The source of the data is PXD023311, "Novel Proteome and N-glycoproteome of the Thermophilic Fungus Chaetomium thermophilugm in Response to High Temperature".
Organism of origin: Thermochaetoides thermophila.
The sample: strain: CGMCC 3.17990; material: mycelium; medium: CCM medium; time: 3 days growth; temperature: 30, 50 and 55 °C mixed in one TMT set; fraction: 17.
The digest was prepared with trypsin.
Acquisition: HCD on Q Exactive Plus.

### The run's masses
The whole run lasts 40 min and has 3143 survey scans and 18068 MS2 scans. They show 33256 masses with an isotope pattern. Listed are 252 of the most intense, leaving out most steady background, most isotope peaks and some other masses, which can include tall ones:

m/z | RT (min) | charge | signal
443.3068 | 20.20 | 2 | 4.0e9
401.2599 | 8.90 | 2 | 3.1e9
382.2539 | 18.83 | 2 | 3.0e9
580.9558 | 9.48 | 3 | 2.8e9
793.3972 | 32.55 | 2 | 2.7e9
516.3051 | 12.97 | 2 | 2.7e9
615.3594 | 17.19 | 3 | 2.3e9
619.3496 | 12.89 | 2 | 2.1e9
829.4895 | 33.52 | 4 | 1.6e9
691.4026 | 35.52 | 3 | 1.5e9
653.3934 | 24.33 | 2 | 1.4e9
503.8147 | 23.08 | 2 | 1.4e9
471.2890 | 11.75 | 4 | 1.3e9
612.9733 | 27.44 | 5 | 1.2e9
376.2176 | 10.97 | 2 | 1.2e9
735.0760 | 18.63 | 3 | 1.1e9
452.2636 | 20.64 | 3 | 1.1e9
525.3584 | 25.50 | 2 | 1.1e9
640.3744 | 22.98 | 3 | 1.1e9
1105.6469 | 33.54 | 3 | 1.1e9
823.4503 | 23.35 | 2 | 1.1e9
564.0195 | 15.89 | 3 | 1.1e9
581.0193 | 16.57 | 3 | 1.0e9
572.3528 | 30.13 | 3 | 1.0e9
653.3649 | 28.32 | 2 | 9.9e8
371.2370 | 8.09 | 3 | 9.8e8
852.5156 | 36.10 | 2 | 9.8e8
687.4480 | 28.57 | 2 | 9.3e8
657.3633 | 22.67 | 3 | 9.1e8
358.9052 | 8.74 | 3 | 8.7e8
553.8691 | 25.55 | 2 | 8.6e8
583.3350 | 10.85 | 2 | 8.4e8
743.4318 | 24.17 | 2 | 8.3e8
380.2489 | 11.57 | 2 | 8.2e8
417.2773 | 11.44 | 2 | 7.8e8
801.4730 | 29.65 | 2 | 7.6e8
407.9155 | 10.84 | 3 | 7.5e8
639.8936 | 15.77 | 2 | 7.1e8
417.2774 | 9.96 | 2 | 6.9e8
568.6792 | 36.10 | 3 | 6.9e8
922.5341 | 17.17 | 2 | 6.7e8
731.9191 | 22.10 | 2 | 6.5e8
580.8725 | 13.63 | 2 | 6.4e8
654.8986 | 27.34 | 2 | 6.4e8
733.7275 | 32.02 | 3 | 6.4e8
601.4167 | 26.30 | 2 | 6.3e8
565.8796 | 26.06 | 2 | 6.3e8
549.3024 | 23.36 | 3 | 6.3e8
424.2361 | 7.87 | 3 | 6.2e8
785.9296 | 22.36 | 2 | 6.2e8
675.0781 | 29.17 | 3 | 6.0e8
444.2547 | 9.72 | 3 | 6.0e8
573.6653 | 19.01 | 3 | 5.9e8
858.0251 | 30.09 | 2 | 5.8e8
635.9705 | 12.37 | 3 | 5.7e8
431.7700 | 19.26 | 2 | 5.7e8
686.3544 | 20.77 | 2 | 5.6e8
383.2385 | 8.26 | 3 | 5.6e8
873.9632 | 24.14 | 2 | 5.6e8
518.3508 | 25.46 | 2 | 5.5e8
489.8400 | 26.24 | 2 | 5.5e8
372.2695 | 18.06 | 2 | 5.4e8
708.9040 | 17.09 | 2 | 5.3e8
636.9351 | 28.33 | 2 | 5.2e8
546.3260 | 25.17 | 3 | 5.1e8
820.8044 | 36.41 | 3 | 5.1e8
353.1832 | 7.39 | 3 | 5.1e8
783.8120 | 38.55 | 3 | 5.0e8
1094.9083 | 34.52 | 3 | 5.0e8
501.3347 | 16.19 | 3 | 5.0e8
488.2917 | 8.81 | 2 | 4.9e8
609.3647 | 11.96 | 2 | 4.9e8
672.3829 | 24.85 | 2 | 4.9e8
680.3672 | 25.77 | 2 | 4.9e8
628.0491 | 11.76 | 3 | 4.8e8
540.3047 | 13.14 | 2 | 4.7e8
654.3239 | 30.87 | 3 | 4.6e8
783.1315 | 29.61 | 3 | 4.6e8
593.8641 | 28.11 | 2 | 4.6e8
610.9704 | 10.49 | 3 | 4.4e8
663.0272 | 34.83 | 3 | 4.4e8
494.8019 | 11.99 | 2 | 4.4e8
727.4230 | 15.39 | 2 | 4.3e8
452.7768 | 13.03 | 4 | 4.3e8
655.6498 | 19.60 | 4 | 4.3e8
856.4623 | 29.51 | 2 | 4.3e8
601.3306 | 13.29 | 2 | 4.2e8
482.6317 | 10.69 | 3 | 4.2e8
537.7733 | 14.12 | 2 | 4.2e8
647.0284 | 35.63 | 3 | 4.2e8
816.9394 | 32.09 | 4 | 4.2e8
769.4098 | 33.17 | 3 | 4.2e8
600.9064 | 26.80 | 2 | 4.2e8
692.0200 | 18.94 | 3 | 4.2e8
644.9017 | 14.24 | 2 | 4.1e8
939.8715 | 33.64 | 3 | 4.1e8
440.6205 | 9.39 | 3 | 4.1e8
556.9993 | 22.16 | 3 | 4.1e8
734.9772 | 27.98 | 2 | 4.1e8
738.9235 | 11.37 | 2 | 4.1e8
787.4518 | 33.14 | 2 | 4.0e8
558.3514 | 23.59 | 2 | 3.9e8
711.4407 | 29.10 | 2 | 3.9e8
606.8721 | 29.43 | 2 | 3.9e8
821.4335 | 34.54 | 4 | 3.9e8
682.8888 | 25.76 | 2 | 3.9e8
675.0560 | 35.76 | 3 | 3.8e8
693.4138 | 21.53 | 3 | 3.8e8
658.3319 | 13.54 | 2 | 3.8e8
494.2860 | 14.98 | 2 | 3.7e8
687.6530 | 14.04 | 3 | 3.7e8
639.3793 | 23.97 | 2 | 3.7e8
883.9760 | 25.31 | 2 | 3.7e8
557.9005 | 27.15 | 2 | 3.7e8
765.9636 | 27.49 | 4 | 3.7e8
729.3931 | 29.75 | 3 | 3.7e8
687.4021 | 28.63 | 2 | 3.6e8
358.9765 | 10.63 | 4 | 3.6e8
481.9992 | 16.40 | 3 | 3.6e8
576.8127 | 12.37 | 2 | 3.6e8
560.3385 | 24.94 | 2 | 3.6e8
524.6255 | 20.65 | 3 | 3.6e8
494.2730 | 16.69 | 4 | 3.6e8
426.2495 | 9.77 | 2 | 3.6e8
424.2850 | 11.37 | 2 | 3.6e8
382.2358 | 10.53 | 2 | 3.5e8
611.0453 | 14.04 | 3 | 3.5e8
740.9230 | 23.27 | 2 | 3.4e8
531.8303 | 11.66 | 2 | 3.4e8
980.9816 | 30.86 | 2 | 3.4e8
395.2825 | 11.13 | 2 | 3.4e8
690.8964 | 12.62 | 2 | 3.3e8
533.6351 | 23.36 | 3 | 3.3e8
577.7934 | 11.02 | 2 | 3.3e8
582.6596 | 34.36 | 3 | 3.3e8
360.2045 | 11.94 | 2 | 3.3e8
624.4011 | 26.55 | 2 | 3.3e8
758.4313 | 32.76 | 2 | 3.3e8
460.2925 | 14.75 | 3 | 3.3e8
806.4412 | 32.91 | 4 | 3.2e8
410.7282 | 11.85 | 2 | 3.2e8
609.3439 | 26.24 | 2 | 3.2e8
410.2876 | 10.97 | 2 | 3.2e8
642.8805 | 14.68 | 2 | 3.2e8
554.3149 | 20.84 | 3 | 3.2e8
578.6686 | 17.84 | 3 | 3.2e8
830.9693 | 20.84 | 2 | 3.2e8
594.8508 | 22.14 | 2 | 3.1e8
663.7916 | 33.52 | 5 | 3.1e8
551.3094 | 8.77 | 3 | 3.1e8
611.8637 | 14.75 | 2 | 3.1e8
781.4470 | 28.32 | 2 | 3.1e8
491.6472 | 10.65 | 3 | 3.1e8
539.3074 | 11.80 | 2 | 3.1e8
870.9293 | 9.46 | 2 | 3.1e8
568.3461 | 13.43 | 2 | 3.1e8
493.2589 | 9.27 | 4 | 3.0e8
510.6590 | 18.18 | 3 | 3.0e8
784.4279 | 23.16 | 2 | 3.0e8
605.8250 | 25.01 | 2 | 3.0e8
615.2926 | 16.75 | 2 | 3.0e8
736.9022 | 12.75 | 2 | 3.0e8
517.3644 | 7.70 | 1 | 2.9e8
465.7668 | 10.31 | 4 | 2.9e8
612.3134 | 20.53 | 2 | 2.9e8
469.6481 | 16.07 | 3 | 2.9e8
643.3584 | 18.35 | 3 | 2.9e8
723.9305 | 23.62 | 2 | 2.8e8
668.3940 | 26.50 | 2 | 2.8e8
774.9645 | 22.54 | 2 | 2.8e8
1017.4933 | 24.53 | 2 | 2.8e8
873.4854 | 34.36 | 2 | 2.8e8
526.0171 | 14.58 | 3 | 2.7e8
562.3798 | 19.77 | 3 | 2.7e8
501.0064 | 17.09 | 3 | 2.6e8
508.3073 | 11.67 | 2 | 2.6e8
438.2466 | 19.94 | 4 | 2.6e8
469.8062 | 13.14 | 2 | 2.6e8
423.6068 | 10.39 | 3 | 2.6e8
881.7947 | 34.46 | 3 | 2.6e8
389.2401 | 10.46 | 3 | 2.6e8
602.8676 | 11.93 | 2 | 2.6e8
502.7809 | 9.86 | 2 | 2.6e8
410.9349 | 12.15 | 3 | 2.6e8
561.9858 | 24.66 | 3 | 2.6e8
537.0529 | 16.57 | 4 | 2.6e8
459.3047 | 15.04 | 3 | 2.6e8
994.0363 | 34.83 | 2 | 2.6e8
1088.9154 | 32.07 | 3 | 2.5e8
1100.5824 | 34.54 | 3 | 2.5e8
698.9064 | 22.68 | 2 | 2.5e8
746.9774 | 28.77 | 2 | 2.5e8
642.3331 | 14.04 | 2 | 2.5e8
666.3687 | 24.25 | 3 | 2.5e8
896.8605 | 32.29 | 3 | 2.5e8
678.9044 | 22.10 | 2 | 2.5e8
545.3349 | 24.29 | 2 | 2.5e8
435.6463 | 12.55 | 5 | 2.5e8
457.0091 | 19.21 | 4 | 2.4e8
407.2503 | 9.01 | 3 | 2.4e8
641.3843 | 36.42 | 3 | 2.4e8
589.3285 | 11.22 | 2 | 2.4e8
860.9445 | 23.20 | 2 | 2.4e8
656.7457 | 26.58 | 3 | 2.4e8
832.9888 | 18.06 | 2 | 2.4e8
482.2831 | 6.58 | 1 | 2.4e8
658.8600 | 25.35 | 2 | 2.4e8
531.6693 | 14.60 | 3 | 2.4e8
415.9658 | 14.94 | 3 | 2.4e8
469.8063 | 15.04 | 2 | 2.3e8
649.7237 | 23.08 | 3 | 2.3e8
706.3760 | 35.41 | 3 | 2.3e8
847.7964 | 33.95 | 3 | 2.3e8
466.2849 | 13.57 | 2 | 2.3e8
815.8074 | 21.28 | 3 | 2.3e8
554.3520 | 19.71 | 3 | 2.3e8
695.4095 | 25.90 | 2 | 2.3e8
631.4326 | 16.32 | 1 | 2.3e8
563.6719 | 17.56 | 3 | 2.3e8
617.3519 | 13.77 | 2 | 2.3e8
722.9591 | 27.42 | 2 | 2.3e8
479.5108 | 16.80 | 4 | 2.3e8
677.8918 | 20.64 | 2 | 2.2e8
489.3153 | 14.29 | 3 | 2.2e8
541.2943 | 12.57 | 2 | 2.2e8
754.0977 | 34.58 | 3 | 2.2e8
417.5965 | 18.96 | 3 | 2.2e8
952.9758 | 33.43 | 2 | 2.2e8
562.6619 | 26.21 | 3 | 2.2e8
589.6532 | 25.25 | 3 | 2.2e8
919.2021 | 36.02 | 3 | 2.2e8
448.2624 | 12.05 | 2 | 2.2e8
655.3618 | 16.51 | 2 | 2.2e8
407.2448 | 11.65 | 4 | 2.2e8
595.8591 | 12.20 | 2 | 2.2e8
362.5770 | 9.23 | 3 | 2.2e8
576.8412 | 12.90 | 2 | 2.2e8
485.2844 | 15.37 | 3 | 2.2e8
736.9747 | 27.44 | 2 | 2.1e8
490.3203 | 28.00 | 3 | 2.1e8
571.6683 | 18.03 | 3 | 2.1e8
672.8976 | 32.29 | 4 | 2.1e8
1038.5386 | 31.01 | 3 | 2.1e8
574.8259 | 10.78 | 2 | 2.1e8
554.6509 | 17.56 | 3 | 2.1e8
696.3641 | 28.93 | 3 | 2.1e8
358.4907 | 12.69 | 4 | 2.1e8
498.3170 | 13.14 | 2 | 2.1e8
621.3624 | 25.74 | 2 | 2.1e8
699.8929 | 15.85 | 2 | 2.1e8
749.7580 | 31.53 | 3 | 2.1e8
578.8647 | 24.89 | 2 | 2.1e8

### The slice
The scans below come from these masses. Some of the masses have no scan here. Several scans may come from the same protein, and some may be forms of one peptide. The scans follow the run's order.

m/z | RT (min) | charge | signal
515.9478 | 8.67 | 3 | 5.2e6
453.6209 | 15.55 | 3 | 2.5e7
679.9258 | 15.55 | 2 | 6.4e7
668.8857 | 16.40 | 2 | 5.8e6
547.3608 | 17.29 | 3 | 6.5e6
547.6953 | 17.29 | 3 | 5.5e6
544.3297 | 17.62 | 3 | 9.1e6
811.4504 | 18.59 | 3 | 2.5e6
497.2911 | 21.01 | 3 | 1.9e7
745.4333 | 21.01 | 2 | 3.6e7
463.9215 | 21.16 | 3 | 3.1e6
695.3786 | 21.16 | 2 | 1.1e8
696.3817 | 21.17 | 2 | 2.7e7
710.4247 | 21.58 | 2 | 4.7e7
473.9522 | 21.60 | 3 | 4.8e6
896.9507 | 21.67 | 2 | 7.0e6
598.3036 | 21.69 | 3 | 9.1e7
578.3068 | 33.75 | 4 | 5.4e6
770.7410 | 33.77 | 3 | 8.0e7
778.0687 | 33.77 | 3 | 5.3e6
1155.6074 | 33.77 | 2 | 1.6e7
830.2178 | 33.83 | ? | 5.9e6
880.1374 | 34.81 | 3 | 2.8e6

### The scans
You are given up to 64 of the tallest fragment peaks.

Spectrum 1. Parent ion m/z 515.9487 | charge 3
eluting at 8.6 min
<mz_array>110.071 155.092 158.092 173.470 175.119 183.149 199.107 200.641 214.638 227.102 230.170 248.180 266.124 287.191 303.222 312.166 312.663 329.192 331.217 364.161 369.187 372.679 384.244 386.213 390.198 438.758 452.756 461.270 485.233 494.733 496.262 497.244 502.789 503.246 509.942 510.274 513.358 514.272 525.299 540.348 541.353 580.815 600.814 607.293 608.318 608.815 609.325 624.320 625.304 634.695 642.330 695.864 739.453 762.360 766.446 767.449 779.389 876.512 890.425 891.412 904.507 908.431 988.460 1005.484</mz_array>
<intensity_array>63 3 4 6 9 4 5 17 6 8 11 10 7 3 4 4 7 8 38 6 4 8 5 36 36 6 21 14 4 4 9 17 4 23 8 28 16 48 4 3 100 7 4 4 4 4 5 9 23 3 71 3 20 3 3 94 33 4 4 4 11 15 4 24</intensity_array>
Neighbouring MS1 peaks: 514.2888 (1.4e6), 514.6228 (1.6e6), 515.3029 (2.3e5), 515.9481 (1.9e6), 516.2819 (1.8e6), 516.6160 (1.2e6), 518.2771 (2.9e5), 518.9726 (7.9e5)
Sequence: [+229.1629]-TPLPEHQQGPGR
Match probability: 0.99
Competing matches: -
Peak labels: b3+ 541.353, b5+ 767.449, y6+ 642.330, imm(H) 110.071, y5+ 514.272, b1+ 331.217, y4+ 386.213, y7++ 390.198, y7+ 779.389, precursor-NH3+++ 510.274, y9+ 1005.484, y9++ 503.246, y6-NH3+ 625.304, b6++ 452.756, a5+ 739.453, y5-NH3+ 497.244, a3+ 513.358, y8+ 908.431, whole tag 230.170, b6+ 904.507, y1+ 175.119, y3+ 329.192, internal PE 227.102, precursor-H2O+++ 509.942, b8++ 580.815, internal HQ 266.124, internal PEH 364.161, b9++ 609.325, internal PE-CO 199.107, y9-NH3+ 988.460, y3-NH3+ 312.166, y9-NH3++ 494.733, a1+ 303.222, y1-NH3+ 158.092, y4-NH3+ 369.187, a6+ 876.512, y8-H2O+ 890.425, y11++ iso1 608.815, y11++ 608.318, y8-NH3+ 891.412, b9-NH3++ 600.814, y7-NH3+ 762.360

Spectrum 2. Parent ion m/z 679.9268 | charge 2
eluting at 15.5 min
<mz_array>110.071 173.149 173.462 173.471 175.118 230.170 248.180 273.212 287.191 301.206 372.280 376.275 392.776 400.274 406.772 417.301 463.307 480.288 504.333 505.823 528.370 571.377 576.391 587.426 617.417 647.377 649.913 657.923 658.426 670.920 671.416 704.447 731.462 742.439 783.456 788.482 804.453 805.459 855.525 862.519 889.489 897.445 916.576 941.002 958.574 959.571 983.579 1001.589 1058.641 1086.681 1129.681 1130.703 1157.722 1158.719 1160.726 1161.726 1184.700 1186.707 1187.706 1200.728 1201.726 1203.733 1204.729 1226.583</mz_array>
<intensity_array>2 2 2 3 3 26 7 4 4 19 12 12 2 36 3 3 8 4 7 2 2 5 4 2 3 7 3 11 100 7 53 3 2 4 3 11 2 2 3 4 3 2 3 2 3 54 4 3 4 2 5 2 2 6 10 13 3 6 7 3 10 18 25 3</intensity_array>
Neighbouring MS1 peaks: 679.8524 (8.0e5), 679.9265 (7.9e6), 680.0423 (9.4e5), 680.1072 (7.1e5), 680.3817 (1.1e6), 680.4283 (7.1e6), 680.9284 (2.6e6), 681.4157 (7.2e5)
Sequence: [+229.1629]-AVPGTQISK[+229.1629]
Match probability: 0.90
Competing matches: -
Peak labels: y7+ 959.571, precursor-NH3++ 671.416, b2+ 400.274, whole tag 230.170, b1+ 301.206, a2+ 372.280, y1+ 376.275, y2+ 463.307, precursor-H2O++ 670.920, y8+ 1058.641, y7++ 480.288, y3+ 576.391, y6+ 862.519, b8+ 983.579, a1+ 273.212, b6+ 783.456, y4+ 704.447

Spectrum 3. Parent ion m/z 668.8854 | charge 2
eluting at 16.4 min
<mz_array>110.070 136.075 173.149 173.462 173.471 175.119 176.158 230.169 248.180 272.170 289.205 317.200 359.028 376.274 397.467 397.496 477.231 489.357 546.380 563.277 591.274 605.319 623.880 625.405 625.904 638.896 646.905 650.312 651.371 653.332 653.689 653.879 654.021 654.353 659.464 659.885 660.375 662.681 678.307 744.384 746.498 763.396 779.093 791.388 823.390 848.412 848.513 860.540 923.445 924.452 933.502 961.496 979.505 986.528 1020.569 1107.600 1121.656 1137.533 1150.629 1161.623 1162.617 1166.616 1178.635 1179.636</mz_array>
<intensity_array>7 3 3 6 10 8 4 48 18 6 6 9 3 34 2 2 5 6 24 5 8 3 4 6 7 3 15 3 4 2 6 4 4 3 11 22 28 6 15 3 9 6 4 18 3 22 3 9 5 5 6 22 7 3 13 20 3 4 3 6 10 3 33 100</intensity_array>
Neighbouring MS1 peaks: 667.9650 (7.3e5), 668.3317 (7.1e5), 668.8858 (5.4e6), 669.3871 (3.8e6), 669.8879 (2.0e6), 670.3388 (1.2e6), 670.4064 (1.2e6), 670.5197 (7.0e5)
Sequence: [+229.1629]-SC[+57.0215]NSLGIK[+229.1629]
Match probability: 0.99
Competing matches: -
Peak labels: whole tag 230.169, y1+ 376.274, precursor-NH3++ 660.375, y3+ 546.380, precursor-H2O++ 659.885, b6+ 848.412, b7+ 961.496, b5+ 791.388, b4+ 678.307, y7+ 1020.569, y4+ 659.464, b1+ 317.200, y5+ 746.498, y6+ 860.540, b3+ 591.274, a7+ 933.502, y2+ 489.357, a5+ 763.396, a1+ 289.205, a3+ 563.277, b2+ 477.231, a4+ 650.312

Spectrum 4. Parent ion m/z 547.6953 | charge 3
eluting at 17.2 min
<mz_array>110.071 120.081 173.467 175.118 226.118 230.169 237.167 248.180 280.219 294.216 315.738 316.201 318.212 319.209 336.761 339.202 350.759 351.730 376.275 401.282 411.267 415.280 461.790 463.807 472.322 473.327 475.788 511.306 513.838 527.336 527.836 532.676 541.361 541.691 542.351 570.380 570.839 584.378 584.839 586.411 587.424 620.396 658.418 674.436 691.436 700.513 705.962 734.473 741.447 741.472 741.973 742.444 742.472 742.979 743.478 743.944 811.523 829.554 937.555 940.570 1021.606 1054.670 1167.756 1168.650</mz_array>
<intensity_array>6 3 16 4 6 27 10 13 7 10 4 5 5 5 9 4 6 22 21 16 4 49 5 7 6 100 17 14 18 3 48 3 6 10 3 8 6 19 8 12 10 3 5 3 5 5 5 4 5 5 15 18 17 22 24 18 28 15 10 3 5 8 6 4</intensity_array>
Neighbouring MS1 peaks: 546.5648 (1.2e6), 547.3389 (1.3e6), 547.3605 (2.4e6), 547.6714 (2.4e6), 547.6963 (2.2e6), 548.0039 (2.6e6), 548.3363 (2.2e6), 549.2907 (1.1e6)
Sequence: [+229.1629]-K[+229.1629]IEPQLPK[+229.1629] with an M+1 precursor
Match probability: 0.99
Competing matches: -
Peak labels: y2+ 473.327, b3++ 415.280, b5++ 527.836, y5+ 811.523, whole tag 230.169, y1+ 376.275, b6++ 584.378, b3+ 829.554, y3+ 586.411, y2++ 237.167, precursor-NH3+++ 541.691, b1+ 587.424, b1++ 294.216, b5+ 1054.670, b4++ 463.807, b2++ 350.759, internal PQ 226.118, precursor-H2O+++ 541.361, b6+ 1167.756, b2+ 700.513, internal PQL 339.202, y6+ 940.570

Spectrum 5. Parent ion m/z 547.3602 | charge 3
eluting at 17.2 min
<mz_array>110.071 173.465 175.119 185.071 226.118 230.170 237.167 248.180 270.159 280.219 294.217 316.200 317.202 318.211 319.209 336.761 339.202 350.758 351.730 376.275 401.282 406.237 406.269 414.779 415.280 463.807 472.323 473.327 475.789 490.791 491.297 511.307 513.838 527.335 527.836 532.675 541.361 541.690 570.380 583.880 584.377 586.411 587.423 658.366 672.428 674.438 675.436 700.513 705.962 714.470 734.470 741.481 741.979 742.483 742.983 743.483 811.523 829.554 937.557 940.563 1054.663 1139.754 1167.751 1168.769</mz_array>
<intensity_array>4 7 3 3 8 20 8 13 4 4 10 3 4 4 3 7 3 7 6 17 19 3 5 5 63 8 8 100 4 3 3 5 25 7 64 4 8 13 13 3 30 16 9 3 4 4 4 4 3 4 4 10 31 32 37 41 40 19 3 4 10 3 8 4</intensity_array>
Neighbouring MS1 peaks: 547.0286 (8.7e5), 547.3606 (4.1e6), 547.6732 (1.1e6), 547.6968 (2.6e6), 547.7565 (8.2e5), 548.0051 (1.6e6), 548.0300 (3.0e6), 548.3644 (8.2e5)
Sequence: [+229.1629]-K[+229.1629]IEPQLPK[+229.1629]
Match probability: 0.99
Competing matches: -
Peak labels: y2+ 473.327, b5++ 527.836, b3++ 415.280, y5+ 811.523, b6++ 584.377, whole tag 230.170, b3+ 829.554, y1+ 376.275, y3+ 586.411, precursor-NH3+++ 541.690, b5+ 1054.663, b1++ 294.217, b1+ 587.423, precursor-H2O+++ 541.361, b6+ 1167.751, y2++ 237.167, internal PQ 226.118, b4++ 463.807, b2++ 350.758, y5++ 406.269, b2+ 700.513, y4+ 714.470, y6+ 940.563, a6+ 1139.754, internal PQL 339.202

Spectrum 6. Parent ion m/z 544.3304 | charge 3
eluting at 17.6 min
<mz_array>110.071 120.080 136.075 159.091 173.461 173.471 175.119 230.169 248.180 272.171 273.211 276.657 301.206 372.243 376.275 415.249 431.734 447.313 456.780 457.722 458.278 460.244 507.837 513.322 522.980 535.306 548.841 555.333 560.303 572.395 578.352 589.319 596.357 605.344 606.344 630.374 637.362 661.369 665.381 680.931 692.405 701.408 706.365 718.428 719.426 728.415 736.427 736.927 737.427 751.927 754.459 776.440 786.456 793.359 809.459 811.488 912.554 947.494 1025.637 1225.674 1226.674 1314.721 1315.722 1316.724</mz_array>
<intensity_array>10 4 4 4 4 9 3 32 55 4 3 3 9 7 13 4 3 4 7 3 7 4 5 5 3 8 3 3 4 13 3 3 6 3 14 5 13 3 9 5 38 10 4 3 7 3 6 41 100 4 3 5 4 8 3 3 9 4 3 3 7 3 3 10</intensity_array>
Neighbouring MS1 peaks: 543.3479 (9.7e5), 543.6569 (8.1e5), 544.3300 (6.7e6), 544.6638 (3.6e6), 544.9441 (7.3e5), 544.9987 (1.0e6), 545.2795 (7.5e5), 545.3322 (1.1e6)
Sequence: none found

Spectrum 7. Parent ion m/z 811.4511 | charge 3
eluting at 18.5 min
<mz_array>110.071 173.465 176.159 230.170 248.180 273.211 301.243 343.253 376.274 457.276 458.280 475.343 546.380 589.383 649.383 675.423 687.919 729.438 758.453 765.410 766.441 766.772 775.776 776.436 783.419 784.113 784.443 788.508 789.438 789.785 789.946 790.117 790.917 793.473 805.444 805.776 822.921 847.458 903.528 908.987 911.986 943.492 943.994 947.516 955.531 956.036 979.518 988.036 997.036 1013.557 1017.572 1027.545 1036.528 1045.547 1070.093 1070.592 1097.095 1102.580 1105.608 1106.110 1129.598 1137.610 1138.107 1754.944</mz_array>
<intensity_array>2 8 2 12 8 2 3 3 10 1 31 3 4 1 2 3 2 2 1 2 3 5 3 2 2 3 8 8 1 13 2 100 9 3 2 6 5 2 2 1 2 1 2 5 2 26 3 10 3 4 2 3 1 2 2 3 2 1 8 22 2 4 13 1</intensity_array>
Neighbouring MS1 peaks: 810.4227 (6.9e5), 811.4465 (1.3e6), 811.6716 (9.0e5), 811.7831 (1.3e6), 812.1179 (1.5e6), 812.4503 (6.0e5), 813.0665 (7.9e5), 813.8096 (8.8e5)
Sequence: [+229.1629]-LDPNNAGM[+15.9949]K[+229.1629]NDLEAVK[+229.1629]
Match probability: 0.99
Competing matches: -
Peak labels: precursor-CH4SO+++ 790.117, b2+ 458.280, y14-CH4SO++ 956.036, whole tag 230.170, y14++ 988.036, y1+ 376.274, y5+ 788.508, precursor-NH3+++ 805.776, b11++ 822.921, y3+ 546.380, b1+ 343.253, y2+ 475.343, y4+ 675.423, y7+ 1017.572, b5+ 783.419, y15++ 1045.547, y10++ 789.946, precursor-H2O+++ 805.444, y8++ 687.919, b13++ 943.994, b10++ 765.410, y6+ 903.528

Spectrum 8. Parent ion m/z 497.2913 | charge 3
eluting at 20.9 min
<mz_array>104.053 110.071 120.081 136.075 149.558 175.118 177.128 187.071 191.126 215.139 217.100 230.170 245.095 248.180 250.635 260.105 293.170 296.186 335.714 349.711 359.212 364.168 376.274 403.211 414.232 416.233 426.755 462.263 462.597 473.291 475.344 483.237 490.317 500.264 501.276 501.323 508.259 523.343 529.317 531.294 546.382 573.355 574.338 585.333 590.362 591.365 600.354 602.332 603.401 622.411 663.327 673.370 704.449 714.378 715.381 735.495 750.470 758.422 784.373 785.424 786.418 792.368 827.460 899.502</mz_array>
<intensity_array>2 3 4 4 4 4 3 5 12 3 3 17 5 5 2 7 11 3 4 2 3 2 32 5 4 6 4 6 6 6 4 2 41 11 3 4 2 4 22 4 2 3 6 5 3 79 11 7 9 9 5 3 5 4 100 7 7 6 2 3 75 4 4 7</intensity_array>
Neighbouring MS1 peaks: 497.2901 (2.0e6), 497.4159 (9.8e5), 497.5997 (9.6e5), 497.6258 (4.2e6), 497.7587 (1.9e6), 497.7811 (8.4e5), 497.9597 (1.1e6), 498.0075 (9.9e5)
Sequence: [+229.1629]-EGIADAITNK[+229.1629]
Match probability: 0.99
Competing matches: -
Peak labels: b5+ 715.381, y3+ 591.365, b6+ 786.418, y2+ 490.317, y1+ 376.274, b3+ 529.317, whole tag 230.170, b4+ 600.354, b7+ 899.502, y2-NH3+ 473.291, b2+ 416.233, a6+ 758.422, y3-NH3+ 574.338, y4+ 704.449, internal AD 187.071, a3+ 501.323, b1+ 359.212, internal IT 215.139, y3++ 296.186, y3-H2O+ 573.355

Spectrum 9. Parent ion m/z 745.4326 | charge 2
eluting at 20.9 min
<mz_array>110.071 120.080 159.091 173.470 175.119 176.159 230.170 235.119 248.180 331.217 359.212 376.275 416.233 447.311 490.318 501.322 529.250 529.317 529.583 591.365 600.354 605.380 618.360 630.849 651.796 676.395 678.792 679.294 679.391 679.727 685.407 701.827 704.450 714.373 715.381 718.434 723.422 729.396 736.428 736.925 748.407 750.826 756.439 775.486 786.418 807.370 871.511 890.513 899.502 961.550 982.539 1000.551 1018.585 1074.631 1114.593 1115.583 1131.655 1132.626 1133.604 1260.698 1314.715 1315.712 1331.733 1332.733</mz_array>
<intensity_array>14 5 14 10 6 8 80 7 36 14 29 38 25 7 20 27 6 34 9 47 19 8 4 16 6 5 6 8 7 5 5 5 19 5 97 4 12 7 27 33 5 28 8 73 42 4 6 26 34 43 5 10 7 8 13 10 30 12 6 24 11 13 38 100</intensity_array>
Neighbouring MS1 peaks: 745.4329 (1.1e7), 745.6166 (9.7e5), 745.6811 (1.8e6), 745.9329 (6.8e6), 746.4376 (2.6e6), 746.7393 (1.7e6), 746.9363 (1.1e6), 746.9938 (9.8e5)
Same neutral mass as scan 8, in a different charge state and at about the same time. The peaks in common include scan 8's b4+, b5+, b6+, b7+, y1+, y2+, y3+ and y4+.
Sequence: [+229.1629]-EGIADAITNK[+229.1629]
Match probability: 0.99
Competing matches: -
Peak labels: b5+ 715.381, whole tag 230.170, y5+ 775.486, y3+ 591.365, y7+ 961.550, b6+ 786.418, y1+ 376.275, b7+ 899.502, b3+ 529.317, precursor-NH3++ 736.925, y9+ 1131.655, b1+ 359.212, precursor-H2O++ 736.428, a3+ 501.322, y6+ 890.513, b2+ 416.233, y2+ 490.318, y4+ 704.450, b4+ 600.354, a1+ 331.217, b9+ 1114.593, b8+ 1000.551, y8+ 1074.631, a7+ 871.511, b8-H2O+ 982.539

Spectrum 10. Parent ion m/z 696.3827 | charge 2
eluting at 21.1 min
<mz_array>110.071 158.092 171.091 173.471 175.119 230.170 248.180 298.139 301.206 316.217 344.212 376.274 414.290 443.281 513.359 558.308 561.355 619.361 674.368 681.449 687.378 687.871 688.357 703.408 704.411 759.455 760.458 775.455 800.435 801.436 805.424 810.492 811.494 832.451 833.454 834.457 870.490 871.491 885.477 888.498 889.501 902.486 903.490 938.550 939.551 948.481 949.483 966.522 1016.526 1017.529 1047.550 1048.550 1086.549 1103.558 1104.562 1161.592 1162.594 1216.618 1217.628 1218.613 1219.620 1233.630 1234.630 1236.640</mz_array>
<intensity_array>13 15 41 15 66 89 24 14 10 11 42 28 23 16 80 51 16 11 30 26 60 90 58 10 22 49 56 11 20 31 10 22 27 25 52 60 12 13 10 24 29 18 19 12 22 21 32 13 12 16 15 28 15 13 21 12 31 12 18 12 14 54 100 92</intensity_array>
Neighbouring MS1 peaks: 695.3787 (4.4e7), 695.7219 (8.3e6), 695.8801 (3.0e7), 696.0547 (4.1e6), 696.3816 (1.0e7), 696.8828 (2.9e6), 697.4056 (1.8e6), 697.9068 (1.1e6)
Sequence: [+229.1629]-NVDELTNSLR with an M+2 precursor
Match probability: 0.85
Competing matches: something else, 0.15
Peak labels: whole tag 230.170, y1+ 175.119, y7+ iso2 834.457, y7+ iso1 833.454, b3+ 558.308, b1+ 344.212, b5+ iso1 801.436, y7+ 832.451, y6+ iso1 704.411, b5+ 800.435, b2+ 443.281, y1-NH3+ 158.092, a1+ 316.217, y6+ 703.408

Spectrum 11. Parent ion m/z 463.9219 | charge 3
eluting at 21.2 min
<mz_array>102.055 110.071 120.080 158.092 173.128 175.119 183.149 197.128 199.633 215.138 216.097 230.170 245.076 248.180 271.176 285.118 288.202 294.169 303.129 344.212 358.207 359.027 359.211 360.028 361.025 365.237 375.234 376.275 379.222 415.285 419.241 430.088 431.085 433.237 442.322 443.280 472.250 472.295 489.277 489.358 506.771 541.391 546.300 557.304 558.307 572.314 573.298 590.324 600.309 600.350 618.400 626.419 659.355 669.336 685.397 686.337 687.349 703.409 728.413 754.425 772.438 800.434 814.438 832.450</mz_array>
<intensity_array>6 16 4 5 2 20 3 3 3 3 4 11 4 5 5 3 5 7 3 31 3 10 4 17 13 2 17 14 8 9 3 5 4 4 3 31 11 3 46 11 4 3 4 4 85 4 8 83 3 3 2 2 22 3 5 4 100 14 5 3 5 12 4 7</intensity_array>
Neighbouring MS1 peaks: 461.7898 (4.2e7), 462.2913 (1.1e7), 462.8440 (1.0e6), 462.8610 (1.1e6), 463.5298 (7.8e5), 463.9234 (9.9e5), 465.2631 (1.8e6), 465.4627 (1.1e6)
Sequence: [+229.1629]-NVDELTNSLR
Match probability: 0.99
Competing matches: -
Peak labels: b4+ 687.349, b3+ 558.307, y5+ 590.324, y4+ 489.277, b2+ 443.280, b1+ 344.212, a4+ 659.355, y1+ 175.119, y3+ 375.234, y6+ 703.409, b5+ 800.434, whole tag 230.170, y4-NH3+ 472.250, a2+ 415.285, y5-NH3+ 573.298, y7+ 832.450, imm(E) 102.055, y2-NH3+ 271.176, y6-H2O+ 685.397, y2+ 288.202, a5+ 772.438, y1-NH3+ 158.092, y5-H2O+ 572.314, y7-H2O+ 814.438, internal TN 216.097, internal DE 245.076, internal TNS 303.129, y3-NH3+ 358.207, internal LT 215.138, b4-H2O+ 669.336, internal LT-H2O 197.128, internal TNS-H2O 285.118

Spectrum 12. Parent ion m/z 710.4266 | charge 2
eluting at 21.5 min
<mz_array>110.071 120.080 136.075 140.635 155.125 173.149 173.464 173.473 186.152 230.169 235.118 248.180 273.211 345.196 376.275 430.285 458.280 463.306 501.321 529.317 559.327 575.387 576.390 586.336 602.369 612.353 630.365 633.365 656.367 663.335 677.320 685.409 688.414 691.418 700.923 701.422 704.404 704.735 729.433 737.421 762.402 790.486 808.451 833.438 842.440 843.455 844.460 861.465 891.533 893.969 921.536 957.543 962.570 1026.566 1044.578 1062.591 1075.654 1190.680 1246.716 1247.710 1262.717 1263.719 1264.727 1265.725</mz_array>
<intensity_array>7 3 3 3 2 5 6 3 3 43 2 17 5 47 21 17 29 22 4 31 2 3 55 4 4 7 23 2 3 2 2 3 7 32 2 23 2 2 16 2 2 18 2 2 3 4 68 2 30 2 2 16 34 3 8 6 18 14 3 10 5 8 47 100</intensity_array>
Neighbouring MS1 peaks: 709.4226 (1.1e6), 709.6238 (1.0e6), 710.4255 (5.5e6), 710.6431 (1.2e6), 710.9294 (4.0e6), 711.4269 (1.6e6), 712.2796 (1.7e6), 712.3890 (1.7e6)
Sequence: [+229.1629]-DIATVDLSK[+229.1629]
Match probability: 0.99
Competing matches: -
Peak labels: b6+ 844.460, y3+ 576.390, b1+ 345.196, whole tag 230.169, y7+ 962.570, y4+ 691.418, b3+ 529.317, y6+ 891.533, b2+ 458.280, precursor-H2O++ 701.422, b4+ 630.365, y2+ 463.306, y1+ 376.275, y8+ 1075.654, y5+ 790.486, a2+ 430.285, b7+ 957.543, b5+ 729.433, b8+ 1044.578, b4-H2O+ 612.353, a4+ 602.369, a3+ 501.321, b8-H2O+ 1026.566

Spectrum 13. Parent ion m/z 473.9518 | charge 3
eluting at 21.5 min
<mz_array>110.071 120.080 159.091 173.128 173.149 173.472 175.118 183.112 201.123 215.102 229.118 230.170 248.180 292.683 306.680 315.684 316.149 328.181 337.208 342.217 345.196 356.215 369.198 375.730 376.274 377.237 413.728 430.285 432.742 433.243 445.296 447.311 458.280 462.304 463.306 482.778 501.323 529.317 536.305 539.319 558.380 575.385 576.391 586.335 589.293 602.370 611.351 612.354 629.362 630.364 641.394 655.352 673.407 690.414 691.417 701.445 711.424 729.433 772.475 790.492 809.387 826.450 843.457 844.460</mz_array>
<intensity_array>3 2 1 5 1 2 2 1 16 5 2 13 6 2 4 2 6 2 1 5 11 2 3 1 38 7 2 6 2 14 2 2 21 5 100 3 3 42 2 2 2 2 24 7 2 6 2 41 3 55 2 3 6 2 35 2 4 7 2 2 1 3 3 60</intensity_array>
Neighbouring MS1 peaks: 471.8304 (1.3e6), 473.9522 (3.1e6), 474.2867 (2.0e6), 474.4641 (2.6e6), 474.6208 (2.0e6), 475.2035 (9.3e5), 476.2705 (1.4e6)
Same neutral mass as scan 12, at another charge and at about the same time. Shared peaks include scan 12's b4+, b5+, b6+, y1+, y2+, y3+, y4+ and y5+.
Sequence: [+229.1629]-DIATVDLSK[+229.1629]
Match probability: 0.99
Competing matches: -
Peak labels: y2+ 463.306, b6+ 844.460, b4+ 630.364, b3+ 529.317, b4-H2O+ 612.354, y1+ 376.274, y4+ 691.417, y3+ 576.391, b2+ 458.280, internal TV 201.123, whole tag 230.170, b1+ 345.196, b5+ 729.433, y4-H2O+ 673.407, a4+ 602.370, a2+ 430.285, internal TVD 316.149, internal VD 215.102, internal TV-CO 173.128, b5-H2O+ 711.424, a3+ 501.323, b6-H2O+ 826.450, y2-H2O+ 445.296, y3-H2O+ 558.380, y5+ 790.492, internal DL 229.118, y5-H2O+ 772.475, internal TV-H2O 183.112, y4-H2O++ 337.208

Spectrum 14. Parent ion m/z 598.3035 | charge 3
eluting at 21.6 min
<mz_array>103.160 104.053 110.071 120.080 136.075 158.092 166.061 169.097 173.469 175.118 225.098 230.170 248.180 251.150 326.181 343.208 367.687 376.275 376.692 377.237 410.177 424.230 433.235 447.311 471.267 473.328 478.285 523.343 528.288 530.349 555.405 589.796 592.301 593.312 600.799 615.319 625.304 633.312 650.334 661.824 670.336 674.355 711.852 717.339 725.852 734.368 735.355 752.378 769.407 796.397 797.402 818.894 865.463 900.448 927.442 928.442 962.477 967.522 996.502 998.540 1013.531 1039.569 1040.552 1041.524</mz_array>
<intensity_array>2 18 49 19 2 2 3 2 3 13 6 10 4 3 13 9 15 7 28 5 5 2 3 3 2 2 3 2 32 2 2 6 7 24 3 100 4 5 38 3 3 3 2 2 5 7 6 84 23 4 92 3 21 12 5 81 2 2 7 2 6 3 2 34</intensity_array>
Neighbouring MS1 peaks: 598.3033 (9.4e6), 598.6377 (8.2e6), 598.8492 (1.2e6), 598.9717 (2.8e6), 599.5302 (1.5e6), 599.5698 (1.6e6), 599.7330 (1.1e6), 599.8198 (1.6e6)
Sequence: [+229.1629]-FTDGFMIHSGQPAR
Match probability: 0.99
Competing matches: -
Peak labels: y6+ 615.319, b5+ 797.402, y7+ 752.378, b6+ 928.442, imm(H) 110.071, b4+ 650.334, b7+ 1041.524, y5+ 528.288, y7++ 376.692, b3+ 593.312, a5+ 769.407, y8+ 865.463, imm(F) 120.080, imm(M) 104.053, y7-H2O++ 367.687, y3-NH3+ 326.181, y1+ 175.118, a6+ 900.448, whole tag 230.170, y3+ 343.208, precursor-H2O+++ 592.301, y7-H2O+ 734.368, y9+ 996.502, y7-NH3+ 735.355, b8++ 589.796, internal HS 225.098, a7+ 1013.531, internal HSGQ 410.177, b11++ 725.852, b9++ 633.312, b1+ 377.237, y8++ 433.235, internal IH 251.150, b2+ 478.285, b10++ 661.824, y11++ 600.799, b11-NH3++ 717.339, y4+ 471.267, y8-H2O++ 424.230, y1-NH3+ 158.092, internal PA 169.097

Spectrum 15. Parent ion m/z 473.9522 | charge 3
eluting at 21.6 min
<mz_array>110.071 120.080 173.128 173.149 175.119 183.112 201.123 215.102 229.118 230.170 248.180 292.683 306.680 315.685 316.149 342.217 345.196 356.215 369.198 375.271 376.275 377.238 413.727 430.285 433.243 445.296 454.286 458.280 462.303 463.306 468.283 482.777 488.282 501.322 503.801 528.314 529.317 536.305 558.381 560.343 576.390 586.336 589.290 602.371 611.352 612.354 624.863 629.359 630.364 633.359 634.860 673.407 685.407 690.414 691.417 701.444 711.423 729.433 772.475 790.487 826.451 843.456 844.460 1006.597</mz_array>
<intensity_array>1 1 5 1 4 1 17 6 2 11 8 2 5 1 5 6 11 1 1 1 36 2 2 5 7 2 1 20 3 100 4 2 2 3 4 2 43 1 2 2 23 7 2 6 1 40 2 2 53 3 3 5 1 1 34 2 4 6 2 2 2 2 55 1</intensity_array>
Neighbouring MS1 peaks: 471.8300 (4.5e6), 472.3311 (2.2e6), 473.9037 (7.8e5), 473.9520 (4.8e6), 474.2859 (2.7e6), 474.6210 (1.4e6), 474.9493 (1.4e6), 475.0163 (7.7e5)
Same precursor as scan 13 and at about the same time. Recurring here: scan 13's b4+, b5+, b6+, y1+, y2+, y3+, y4+ and y5+.
Sequence: [+229.1629]-DIATVDLSK[+229.1629]
Match probability: 0.99
Competing matches: -
Peak labels: y2+ 463.306, b6+ 844.460, b4+ 630.364, b3+ 529.317, b4-H2O+ 612.354, y1+ 376.275, y4+ 691.417, y3+ 576.390, b2+ 458.280, internal TV 201.123, whole tag 230.170, b1+ 345.196, b5+ 729.433, a4+ 602.371, internal VD 215.102, y4-H2O+ 673.407, internal TV-CO 173.128, a2+ 430.285, internal TVD 316.149, b5-H2O+ 711.423, a3+ 501.322, y2-H2O+ 445.296, y5+ 790.487, y5-H2O+ 772.475, y3-H2O+ 558.381, b6-H2O+ 826.451, internal DL 229.118, internal TV-H2O 183.112

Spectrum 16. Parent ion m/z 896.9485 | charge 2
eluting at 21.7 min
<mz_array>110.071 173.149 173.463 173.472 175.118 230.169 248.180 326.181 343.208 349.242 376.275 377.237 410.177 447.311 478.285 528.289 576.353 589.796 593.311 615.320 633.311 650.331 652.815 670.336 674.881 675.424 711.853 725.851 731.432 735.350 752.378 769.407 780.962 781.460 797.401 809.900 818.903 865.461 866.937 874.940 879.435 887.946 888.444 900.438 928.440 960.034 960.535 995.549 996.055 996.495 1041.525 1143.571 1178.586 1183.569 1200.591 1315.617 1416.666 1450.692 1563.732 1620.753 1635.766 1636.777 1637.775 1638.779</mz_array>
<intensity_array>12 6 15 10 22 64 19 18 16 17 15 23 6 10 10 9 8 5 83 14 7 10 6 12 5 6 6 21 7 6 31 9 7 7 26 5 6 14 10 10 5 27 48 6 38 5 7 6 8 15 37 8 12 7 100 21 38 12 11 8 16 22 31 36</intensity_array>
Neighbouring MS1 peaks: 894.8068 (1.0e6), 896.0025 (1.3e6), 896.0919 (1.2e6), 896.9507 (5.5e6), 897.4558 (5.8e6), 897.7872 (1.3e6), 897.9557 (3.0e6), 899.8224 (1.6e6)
Same neutral mass as scan 14, at another charge and at about the same time. The peaks in common include that scan's b11++, y1+, y3+, y5+, y6+, y7+, y8+ and y9+.
Sequence: [+229.1629]-FTDGFMIHSGQPAR
Match probability: 0.99
Competing matches: -
Peak labels: y11+ 1200.591, b3+ 593.311, whole tag 230.169, precursor-NH3++ 888.444, b6+ 928.440, y13+ 1416.666, b7+ 1041.525, y7+ 752.378, precursor-H2O++ 887.946, b5+ 797.401, b1+ 377.237, y1+ 175.118, b11++ 725.851, y12+ 1315.617, y3-NH3+ 326.181, a1+ 349.242, y3+ 343.208, y9+ 996.495, y6+ 615.320, y8+ 865.461, imm(H) 110.071, b8+ 1178.586, b11+ 1450.692, b2+ 478.285, b4+ 650.331, a5+ 769.407, y5+ 528.289, y10+ 1143.571, y11-NH3+ 1183.569, b9++ 633.311, b10-H2O++ 652.815, y7-NH3+ 735.350, internal HSGQ 410.177, b8++ 589.796, b13++ 809.900

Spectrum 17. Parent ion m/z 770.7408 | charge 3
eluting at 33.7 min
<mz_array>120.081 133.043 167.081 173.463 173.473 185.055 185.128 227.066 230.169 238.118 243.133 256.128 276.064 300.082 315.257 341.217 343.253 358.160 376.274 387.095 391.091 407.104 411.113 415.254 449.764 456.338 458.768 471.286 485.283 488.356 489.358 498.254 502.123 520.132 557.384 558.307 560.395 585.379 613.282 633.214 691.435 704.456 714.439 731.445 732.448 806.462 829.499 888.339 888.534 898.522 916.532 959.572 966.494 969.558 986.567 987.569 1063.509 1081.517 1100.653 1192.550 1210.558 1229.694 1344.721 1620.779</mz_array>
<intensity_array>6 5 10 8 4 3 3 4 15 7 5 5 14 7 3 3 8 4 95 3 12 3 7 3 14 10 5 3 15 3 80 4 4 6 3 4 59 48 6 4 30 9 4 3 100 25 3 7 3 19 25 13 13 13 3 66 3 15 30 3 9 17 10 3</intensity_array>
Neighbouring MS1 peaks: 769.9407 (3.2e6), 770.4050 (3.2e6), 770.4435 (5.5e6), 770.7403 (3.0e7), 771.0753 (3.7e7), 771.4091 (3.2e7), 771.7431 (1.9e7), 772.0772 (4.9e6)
Sequence: [+229.1629]-LLEFPSALEDC[+57.0215]DMAIK[+229.1629]
Match probability: 0.99
Competing matches: -
Peak labels: b4+ 732.448, y1+ 376.274, y2+ 489.358, b7+ 987.569, y3+ 560.395, b3+ 585.379, b8+ 1100.653, y4+ 691.435, b6+ 916.532, y5+ 806.462, b6-H2O+ 898.522, b9+ 1229.694, y7+ 1081.517, whole tag 230.169, internal DC[+57.0215] 276.064, b7-H2O+ 969.558, y6+ 966.494, a7+ 959.572, internal DC[+57.0215]D 391.091, b2+ 456.338, b10+ 1344.721, a4+ 704.456, y8+ 1210.558, b1+ 343.253, internal PSA-H2O 238.118, imm(F) 120.081, internal PSALED 613.282, internal EDC[+57.0215]D 520.132, imm(C(cam)) 133.043, internal LE 243.133, internal PSA 256.128, internal PSALE 498.254, internal LED 358.160, b4-H2O+ 714.439, a3+ 557.384, a6+ 888.534, internal C[+57.0215]DM 407.104, a1+ 315.257, b5+ 829.499, y7-H2O+ 1063.509, internal AL 185.128, y8-H2O+ 1192.550

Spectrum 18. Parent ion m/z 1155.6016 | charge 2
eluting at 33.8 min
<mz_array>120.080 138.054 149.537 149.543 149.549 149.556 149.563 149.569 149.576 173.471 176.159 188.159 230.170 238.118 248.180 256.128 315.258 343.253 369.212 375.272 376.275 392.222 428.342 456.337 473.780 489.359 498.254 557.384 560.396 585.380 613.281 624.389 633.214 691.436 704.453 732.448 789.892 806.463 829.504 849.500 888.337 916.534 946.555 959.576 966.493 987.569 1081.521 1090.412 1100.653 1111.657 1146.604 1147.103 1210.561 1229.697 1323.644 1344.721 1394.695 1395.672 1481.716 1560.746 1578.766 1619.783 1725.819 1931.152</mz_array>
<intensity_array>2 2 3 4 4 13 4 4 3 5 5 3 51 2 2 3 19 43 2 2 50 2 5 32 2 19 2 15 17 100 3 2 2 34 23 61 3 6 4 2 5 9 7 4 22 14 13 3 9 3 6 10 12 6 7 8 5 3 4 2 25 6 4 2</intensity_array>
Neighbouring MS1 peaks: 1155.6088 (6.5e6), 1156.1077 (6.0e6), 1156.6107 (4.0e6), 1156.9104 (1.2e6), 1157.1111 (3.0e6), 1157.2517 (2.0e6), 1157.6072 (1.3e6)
Same neutral mass as scan 17, in a different charge state and at about the same time. Shared peaks include that scan's y1+, y2+, y3+, y4+, y5+, y6+, y7+ and y8+.
Sequence: [+229.1629]-LLEFPSALEDC[+57.0215]DMAIK[+229.1629]
Match probability: 0.90
Competing matches: -
Peak labels: b3+ 585.380, b4+ 732.448, whole tag 230.170, y1+ 376.275, b1+ 343.253, y4+ 691.436, b2+ 456.337, y12+ 1578.766, a4+ 704.453, y6+ 966.493, y2+ 489.359, a1+ 315.258, y3+ 560.396, a3+ 557.384, b7+ 987.569, y7+ 1081.521, y8+ 1210.561, precursor-NH3++ 1147.103, b8+ 1100.653, b6+ 916.534, b10+ 1344.721, y9+ 1323.644, precursor-H2O++ 1146.604, y5+ 806.463, b12+ 1619.783, b9+ 1229.697, a2+ 428.342, y10+ 1394.695, b5+ 829.504, y11+ 1481.716, a7+ 959.576, internal PSALED 613.281, internal PSA 256.128, y12++ 789.892, y12-H2O+ 1560.746, internal PSALE 498.254, internal PSA-H2O 238.118, imm(F) 120.080, internal PSAL 369.212

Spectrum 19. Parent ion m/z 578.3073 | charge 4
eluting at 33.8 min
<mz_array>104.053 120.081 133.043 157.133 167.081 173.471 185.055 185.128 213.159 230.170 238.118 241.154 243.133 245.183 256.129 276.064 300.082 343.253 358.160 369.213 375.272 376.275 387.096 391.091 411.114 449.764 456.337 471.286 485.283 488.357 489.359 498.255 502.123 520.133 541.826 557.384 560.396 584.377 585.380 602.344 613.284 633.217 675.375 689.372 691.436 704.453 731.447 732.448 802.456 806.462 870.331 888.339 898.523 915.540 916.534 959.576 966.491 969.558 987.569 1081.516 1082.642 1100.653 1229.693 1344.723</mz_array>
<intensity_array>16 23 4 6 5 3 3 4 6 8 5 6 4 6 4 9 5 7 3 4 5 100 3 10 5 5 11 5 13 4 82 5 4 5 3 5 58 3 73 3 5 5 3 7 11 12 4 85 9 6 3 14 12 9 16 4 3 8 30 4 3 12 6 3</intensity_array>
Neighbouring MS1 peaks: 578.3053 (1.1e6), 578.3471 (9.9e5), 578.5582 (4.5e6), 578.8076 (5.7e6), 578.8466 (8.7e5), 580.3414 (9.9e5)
Same neutral mass as scan 17, at another charge and at about the same time. Recurring here: that scan's b10+, y1+, y2+, y3+, y4+, y5+, y6+ and y7+.
Sequence: [+229.1629]-LLEFPSALEDC[+57.0215]DMAIK[+229.1629]
Match probability: 0.99
Competing matches: -
Peak labels: y1+ 376.275, b4+ 732.448, y2+ 489.359, b3+ 585.380, y3+ 560.396, b7+ 987.569, imm(F) 120.081, b6+ 916.534, imm(M) 104.053, b8+ 1100.653, a4+ 704.453, b6-H2O+ 898.523, y4+ 691.436, b2+ 456.337, internal DC[+57.0215]D 391.091, internal DC[+57.0215] 276.064, whole tag 230.170, b7-H2O+ 969.558, b1+ 343.253, y5+ 806.462, b9+ 1229.693, internal AL-CO 157.133, y2++ 245.183, a3+ 557.384, internal PSA-H2O 238.118, internal PSALE 498.255, internal PSALED 613.284, internal EDC[+57.0215]D 520.133, internal PSA 256.129, internal LE 243.133, internal PSAL 369.213, a7+ 959.576, imm(C(cam)) 133.043, y7+ 1081.516, internal AL 185.128, b8-H2O+ 1082.642, b10+ 1344.723, internal LED 358.160, y6+ 966.491

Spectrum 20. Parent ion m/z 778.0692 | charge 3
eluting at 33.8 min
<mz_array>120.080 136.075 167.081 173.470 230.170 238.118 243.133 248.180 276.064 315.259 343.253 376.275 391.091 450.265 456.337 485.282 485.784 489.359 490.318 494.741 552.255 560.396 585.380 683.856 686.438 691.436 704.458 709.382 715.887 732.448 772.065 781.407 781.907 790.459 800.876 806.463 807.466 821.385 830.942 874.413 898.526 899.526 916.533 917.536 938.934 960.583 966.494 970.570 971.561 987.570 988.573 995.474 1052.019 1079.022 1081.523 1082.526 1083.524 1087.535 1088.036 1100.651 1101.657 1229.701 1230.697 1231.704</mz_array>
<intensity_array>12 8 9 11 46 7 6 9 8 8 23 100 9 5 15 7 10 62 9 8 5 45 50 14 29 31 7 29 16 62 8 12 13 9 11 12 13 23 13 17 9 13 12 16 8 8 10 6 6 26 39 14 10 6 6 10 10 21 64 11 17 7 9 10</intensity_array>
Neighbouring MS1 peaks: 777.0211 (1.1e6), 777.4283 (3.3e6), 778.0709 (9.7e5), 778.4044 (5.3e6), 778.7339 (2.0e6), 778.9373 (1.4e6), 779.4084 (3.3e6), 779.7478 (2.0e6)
Compared with scan 17, this peptide measures about 21.99 Da heavier. Recurring here: that scan's b8+, b9+, y1+, y2+, y3+, y4+, y5+ and y6+.
Sequence: [+229.1629]-LLEFPSALEDC[+57.0215]DMAIK[+229.1629] with a sodium ion in place of a proton (+21.982 Da); the site is not settled
Match probability: 0.90
Competing matches: -
Peak labels: y1+ 376.275, y2+ 489.359, b4+ 732.448, b3+ 585.380, whole tag 230.170, y3+ 560.396, y4+ 691.436, b7+ 987.570, b1+ 343.253, y13++ 874.413, b2+ 456.337, y15++ 995.474, imm(F) 120.080, b6+ 916.533, y5+ 806.463, y12++ 800.876, b8+ 1100.651, b9+ iso2 1231.704, y6+ 966.494, b6-H2O+ 898.526, b9+ iso1 1230.697, precursor-H2O+++ 772.065, internal C[+57.0215]D 276.064, y14++ 938.934, a1+ 315.259, a4+ 704.458, b9+ 1229.701, internal LE 243.133, y7++ 552.255

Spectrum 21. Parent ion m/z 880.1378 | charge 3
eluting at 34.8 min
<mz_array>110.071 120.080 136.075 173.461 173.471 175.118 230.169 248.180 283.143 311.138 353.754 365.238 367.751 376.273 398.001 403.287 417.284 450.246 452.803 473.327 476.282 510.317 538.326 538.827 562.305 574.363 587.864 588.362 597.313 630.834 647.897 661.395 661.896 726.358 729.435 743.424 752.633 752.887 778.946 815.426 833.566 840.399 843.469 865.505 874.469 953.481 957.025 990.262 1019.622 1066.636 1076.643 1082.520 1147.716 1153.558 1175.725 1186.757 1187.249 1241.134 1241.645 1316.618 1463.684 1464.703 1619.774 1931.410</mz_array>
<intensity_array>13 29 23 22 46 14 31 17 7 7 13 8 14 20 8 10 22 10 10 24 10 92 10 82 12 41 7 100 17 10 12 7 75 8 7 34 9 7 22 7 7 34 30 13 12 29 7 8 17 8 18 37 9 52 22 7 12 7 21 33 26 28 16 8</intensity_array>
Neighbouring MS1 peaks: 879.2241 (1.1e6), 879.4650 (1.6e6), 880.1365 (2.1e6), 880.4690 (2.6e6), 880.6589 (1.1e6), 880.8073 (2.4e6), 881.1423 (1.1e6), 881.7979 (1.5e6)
Sequence: [+229.1629]-K[+229.1629]FVADGVFYAELNEFFQR
Match probability: 0.99
Competing matches: -
Peak labels: b7++ 588.362, b5++ 510.317, b6++ 538.827, b8++ 661.896, y9+ 1153.558, y8+ 1082.520, b9++ 743.424, y6+ 840.399, y10+ 1316.618, whole tag 230.169, b11++ 843.469, imm(F) 120.080, y7+ 953.481, y11+ 1463.684, imm(Y) 136.075, b3++ 417.284, b7+ 1175.725, b10++ 778.946, b6+ 1076.643, y4+ 597.313, b5+ 1019.622, y13+ 1619.774, y1+ 175.118, b2++ 367.751, precursor-NH3+++ 874.469, b4++ 452.803, y3+ 450.246, a7+ 1147.716, y5+ 726.358, internal FY-CO 283.143, b3+ 833.566, b13++ 957.025, internal FY 311.138

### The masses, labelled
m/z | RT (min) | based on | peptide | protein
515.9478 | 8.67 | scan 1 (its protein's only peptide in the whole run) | [+229.1629]-TPLPEHQQGPGR | PNPLA domain-containing protein (G0SD49) (rests on one peptide)
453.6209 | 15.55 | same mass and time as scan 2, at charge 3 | [+229.1629]-AVPGTQISK[+229.1629] | 40S ribosomal protein S3 (G0S6I7)
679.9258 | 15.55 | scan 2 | [+229.1629]-AVPGTQISK[+229.1629] | 40S ribosomal protein S3 (G0S6I7)
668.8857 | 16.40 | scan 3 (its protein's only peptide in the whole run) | [+229.1629]-SC[+57.0215]NSLGIK[+229.1629] | Cytochrome c oxidase subunit 2 (G1DJA1) (rests on one peptide)
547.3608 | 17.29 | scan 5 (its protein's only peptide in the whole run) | [+229.1629]-K[+229.1629]IEPQLPK[+229.1629] | Translin-like protein (G0SAU2) (rests on one peptide)
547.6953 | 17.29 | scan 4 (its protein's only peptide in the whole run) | [+229.1629]-K[+229.1629]IEPQLPK[+229.1629] with an M+1 precursor | Translin-like protein (G0SAU2) (rests on one peptide)
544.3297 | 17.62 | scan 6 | unknown | -
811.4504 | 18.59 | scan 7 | [+229.1629]-LDPNNAGM[+15.9949]K[+229.1629]NDLEAVK[+229.1629] | Putative heat shock protein (G0SBY8)
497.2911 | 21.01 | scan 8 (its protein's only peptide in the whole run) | [+229.1629]-EGIADAITNK[+229.1629] | Chorismate mutase (G0S6D4) (rests on one peptide)
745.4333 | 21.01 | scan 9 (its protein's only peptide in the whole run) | [+229.1629]-EGIADAITNK[+229.1629] | Chorismate mutase (G0S6D4) (rests on one peptide)
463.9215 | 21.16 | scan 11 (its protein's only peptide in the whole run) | [+229.1629]-NVDELTNSLR | Coatomer subunit epsilon (G0SDN9) (rests on one peptide)
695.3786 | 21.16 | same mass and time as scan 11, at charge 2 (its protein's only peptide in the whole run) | [+229.1629]-NVDELTNSLR | Coatomer subunit epsilon (G0SDN9) (rests on one peptide)
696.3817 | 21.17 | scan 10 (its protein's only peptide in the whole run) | [+229.1629]-NVDELTNSLR with an M+2 precursor | Coatomer subunit epsilon (G0SDN9) (rests on one peptide)
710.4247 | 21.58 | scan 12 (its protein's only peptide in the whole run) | [+229.1629]-DIATVDLSK[+229.1629] | Putative UPF0619 GPI-anchored membrane protein (G0SFW3) (rests on one peptide)
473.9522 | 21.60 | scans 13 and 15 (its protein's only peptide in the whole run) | [+229.1629]-DIATVDLSK[+229.1629] | Putative UPF0619 GPI-anchored membrane protein (G0SFW3) (rests on one peptide)
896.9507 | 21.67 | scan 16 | [+229.1629]-FTDGFMIHSGQPAR | 40S ribosomal protein S3 (G0S6I7)
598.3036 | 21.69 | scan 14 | [+229.1629]-FTDGFMIHSGQPAR | 40S ribosomal protein S3 (G0S6I7)
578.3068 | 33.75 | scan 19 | [+229.1629]-LLEFPSALEDC[+57.0215]DMAIK[+229.1629] | Putative heat shock protein (G0SBY8)
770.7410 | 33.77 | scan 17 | [+229.1629]-LLEFPSALEDC[+57.0215]DMAIK[+229.1629] | Putative heat shock protein (G0SBY8)
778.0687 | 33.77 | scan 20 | [+229.1629]-LLEFPSALEDC[+57.0215]DMAIK[+229.1629], carrying a sodium ion in place of a proton (+21.982 Da) at an undetermined site | Putative heat shock protein (G0SBY8)
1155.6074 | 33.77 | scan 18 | [+229.1629]-LLEFPSALEDC[+57.0215]DMAIK[+229.1629] | Putative heat shock protein (G0SBY8)
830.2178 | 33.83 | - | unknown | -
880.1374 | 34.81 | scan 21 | [+229.1629]-K[+229.1629]FVADGVFYAELNEFFQR | 40S ribosomal protein S3 (G0S6I7)

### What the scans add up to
- Scans 2, 14, 16 and 21: 3 peptides of 40S ribosomal protein S3 (CTHT_0026360, G0S6I7, Chaetomium thermophilum). These scans cover residues 2-10, 13-30 and 155-168 of its 254 residues.
- Scans 7, 17, 18, 19 and 20: 2 peptides of Putative heat shock protein (CTHT_0055270, G0SBY8, Chaetomium thermophilum). These scans cover residues 101-116 and 438-453 of its 583 residues.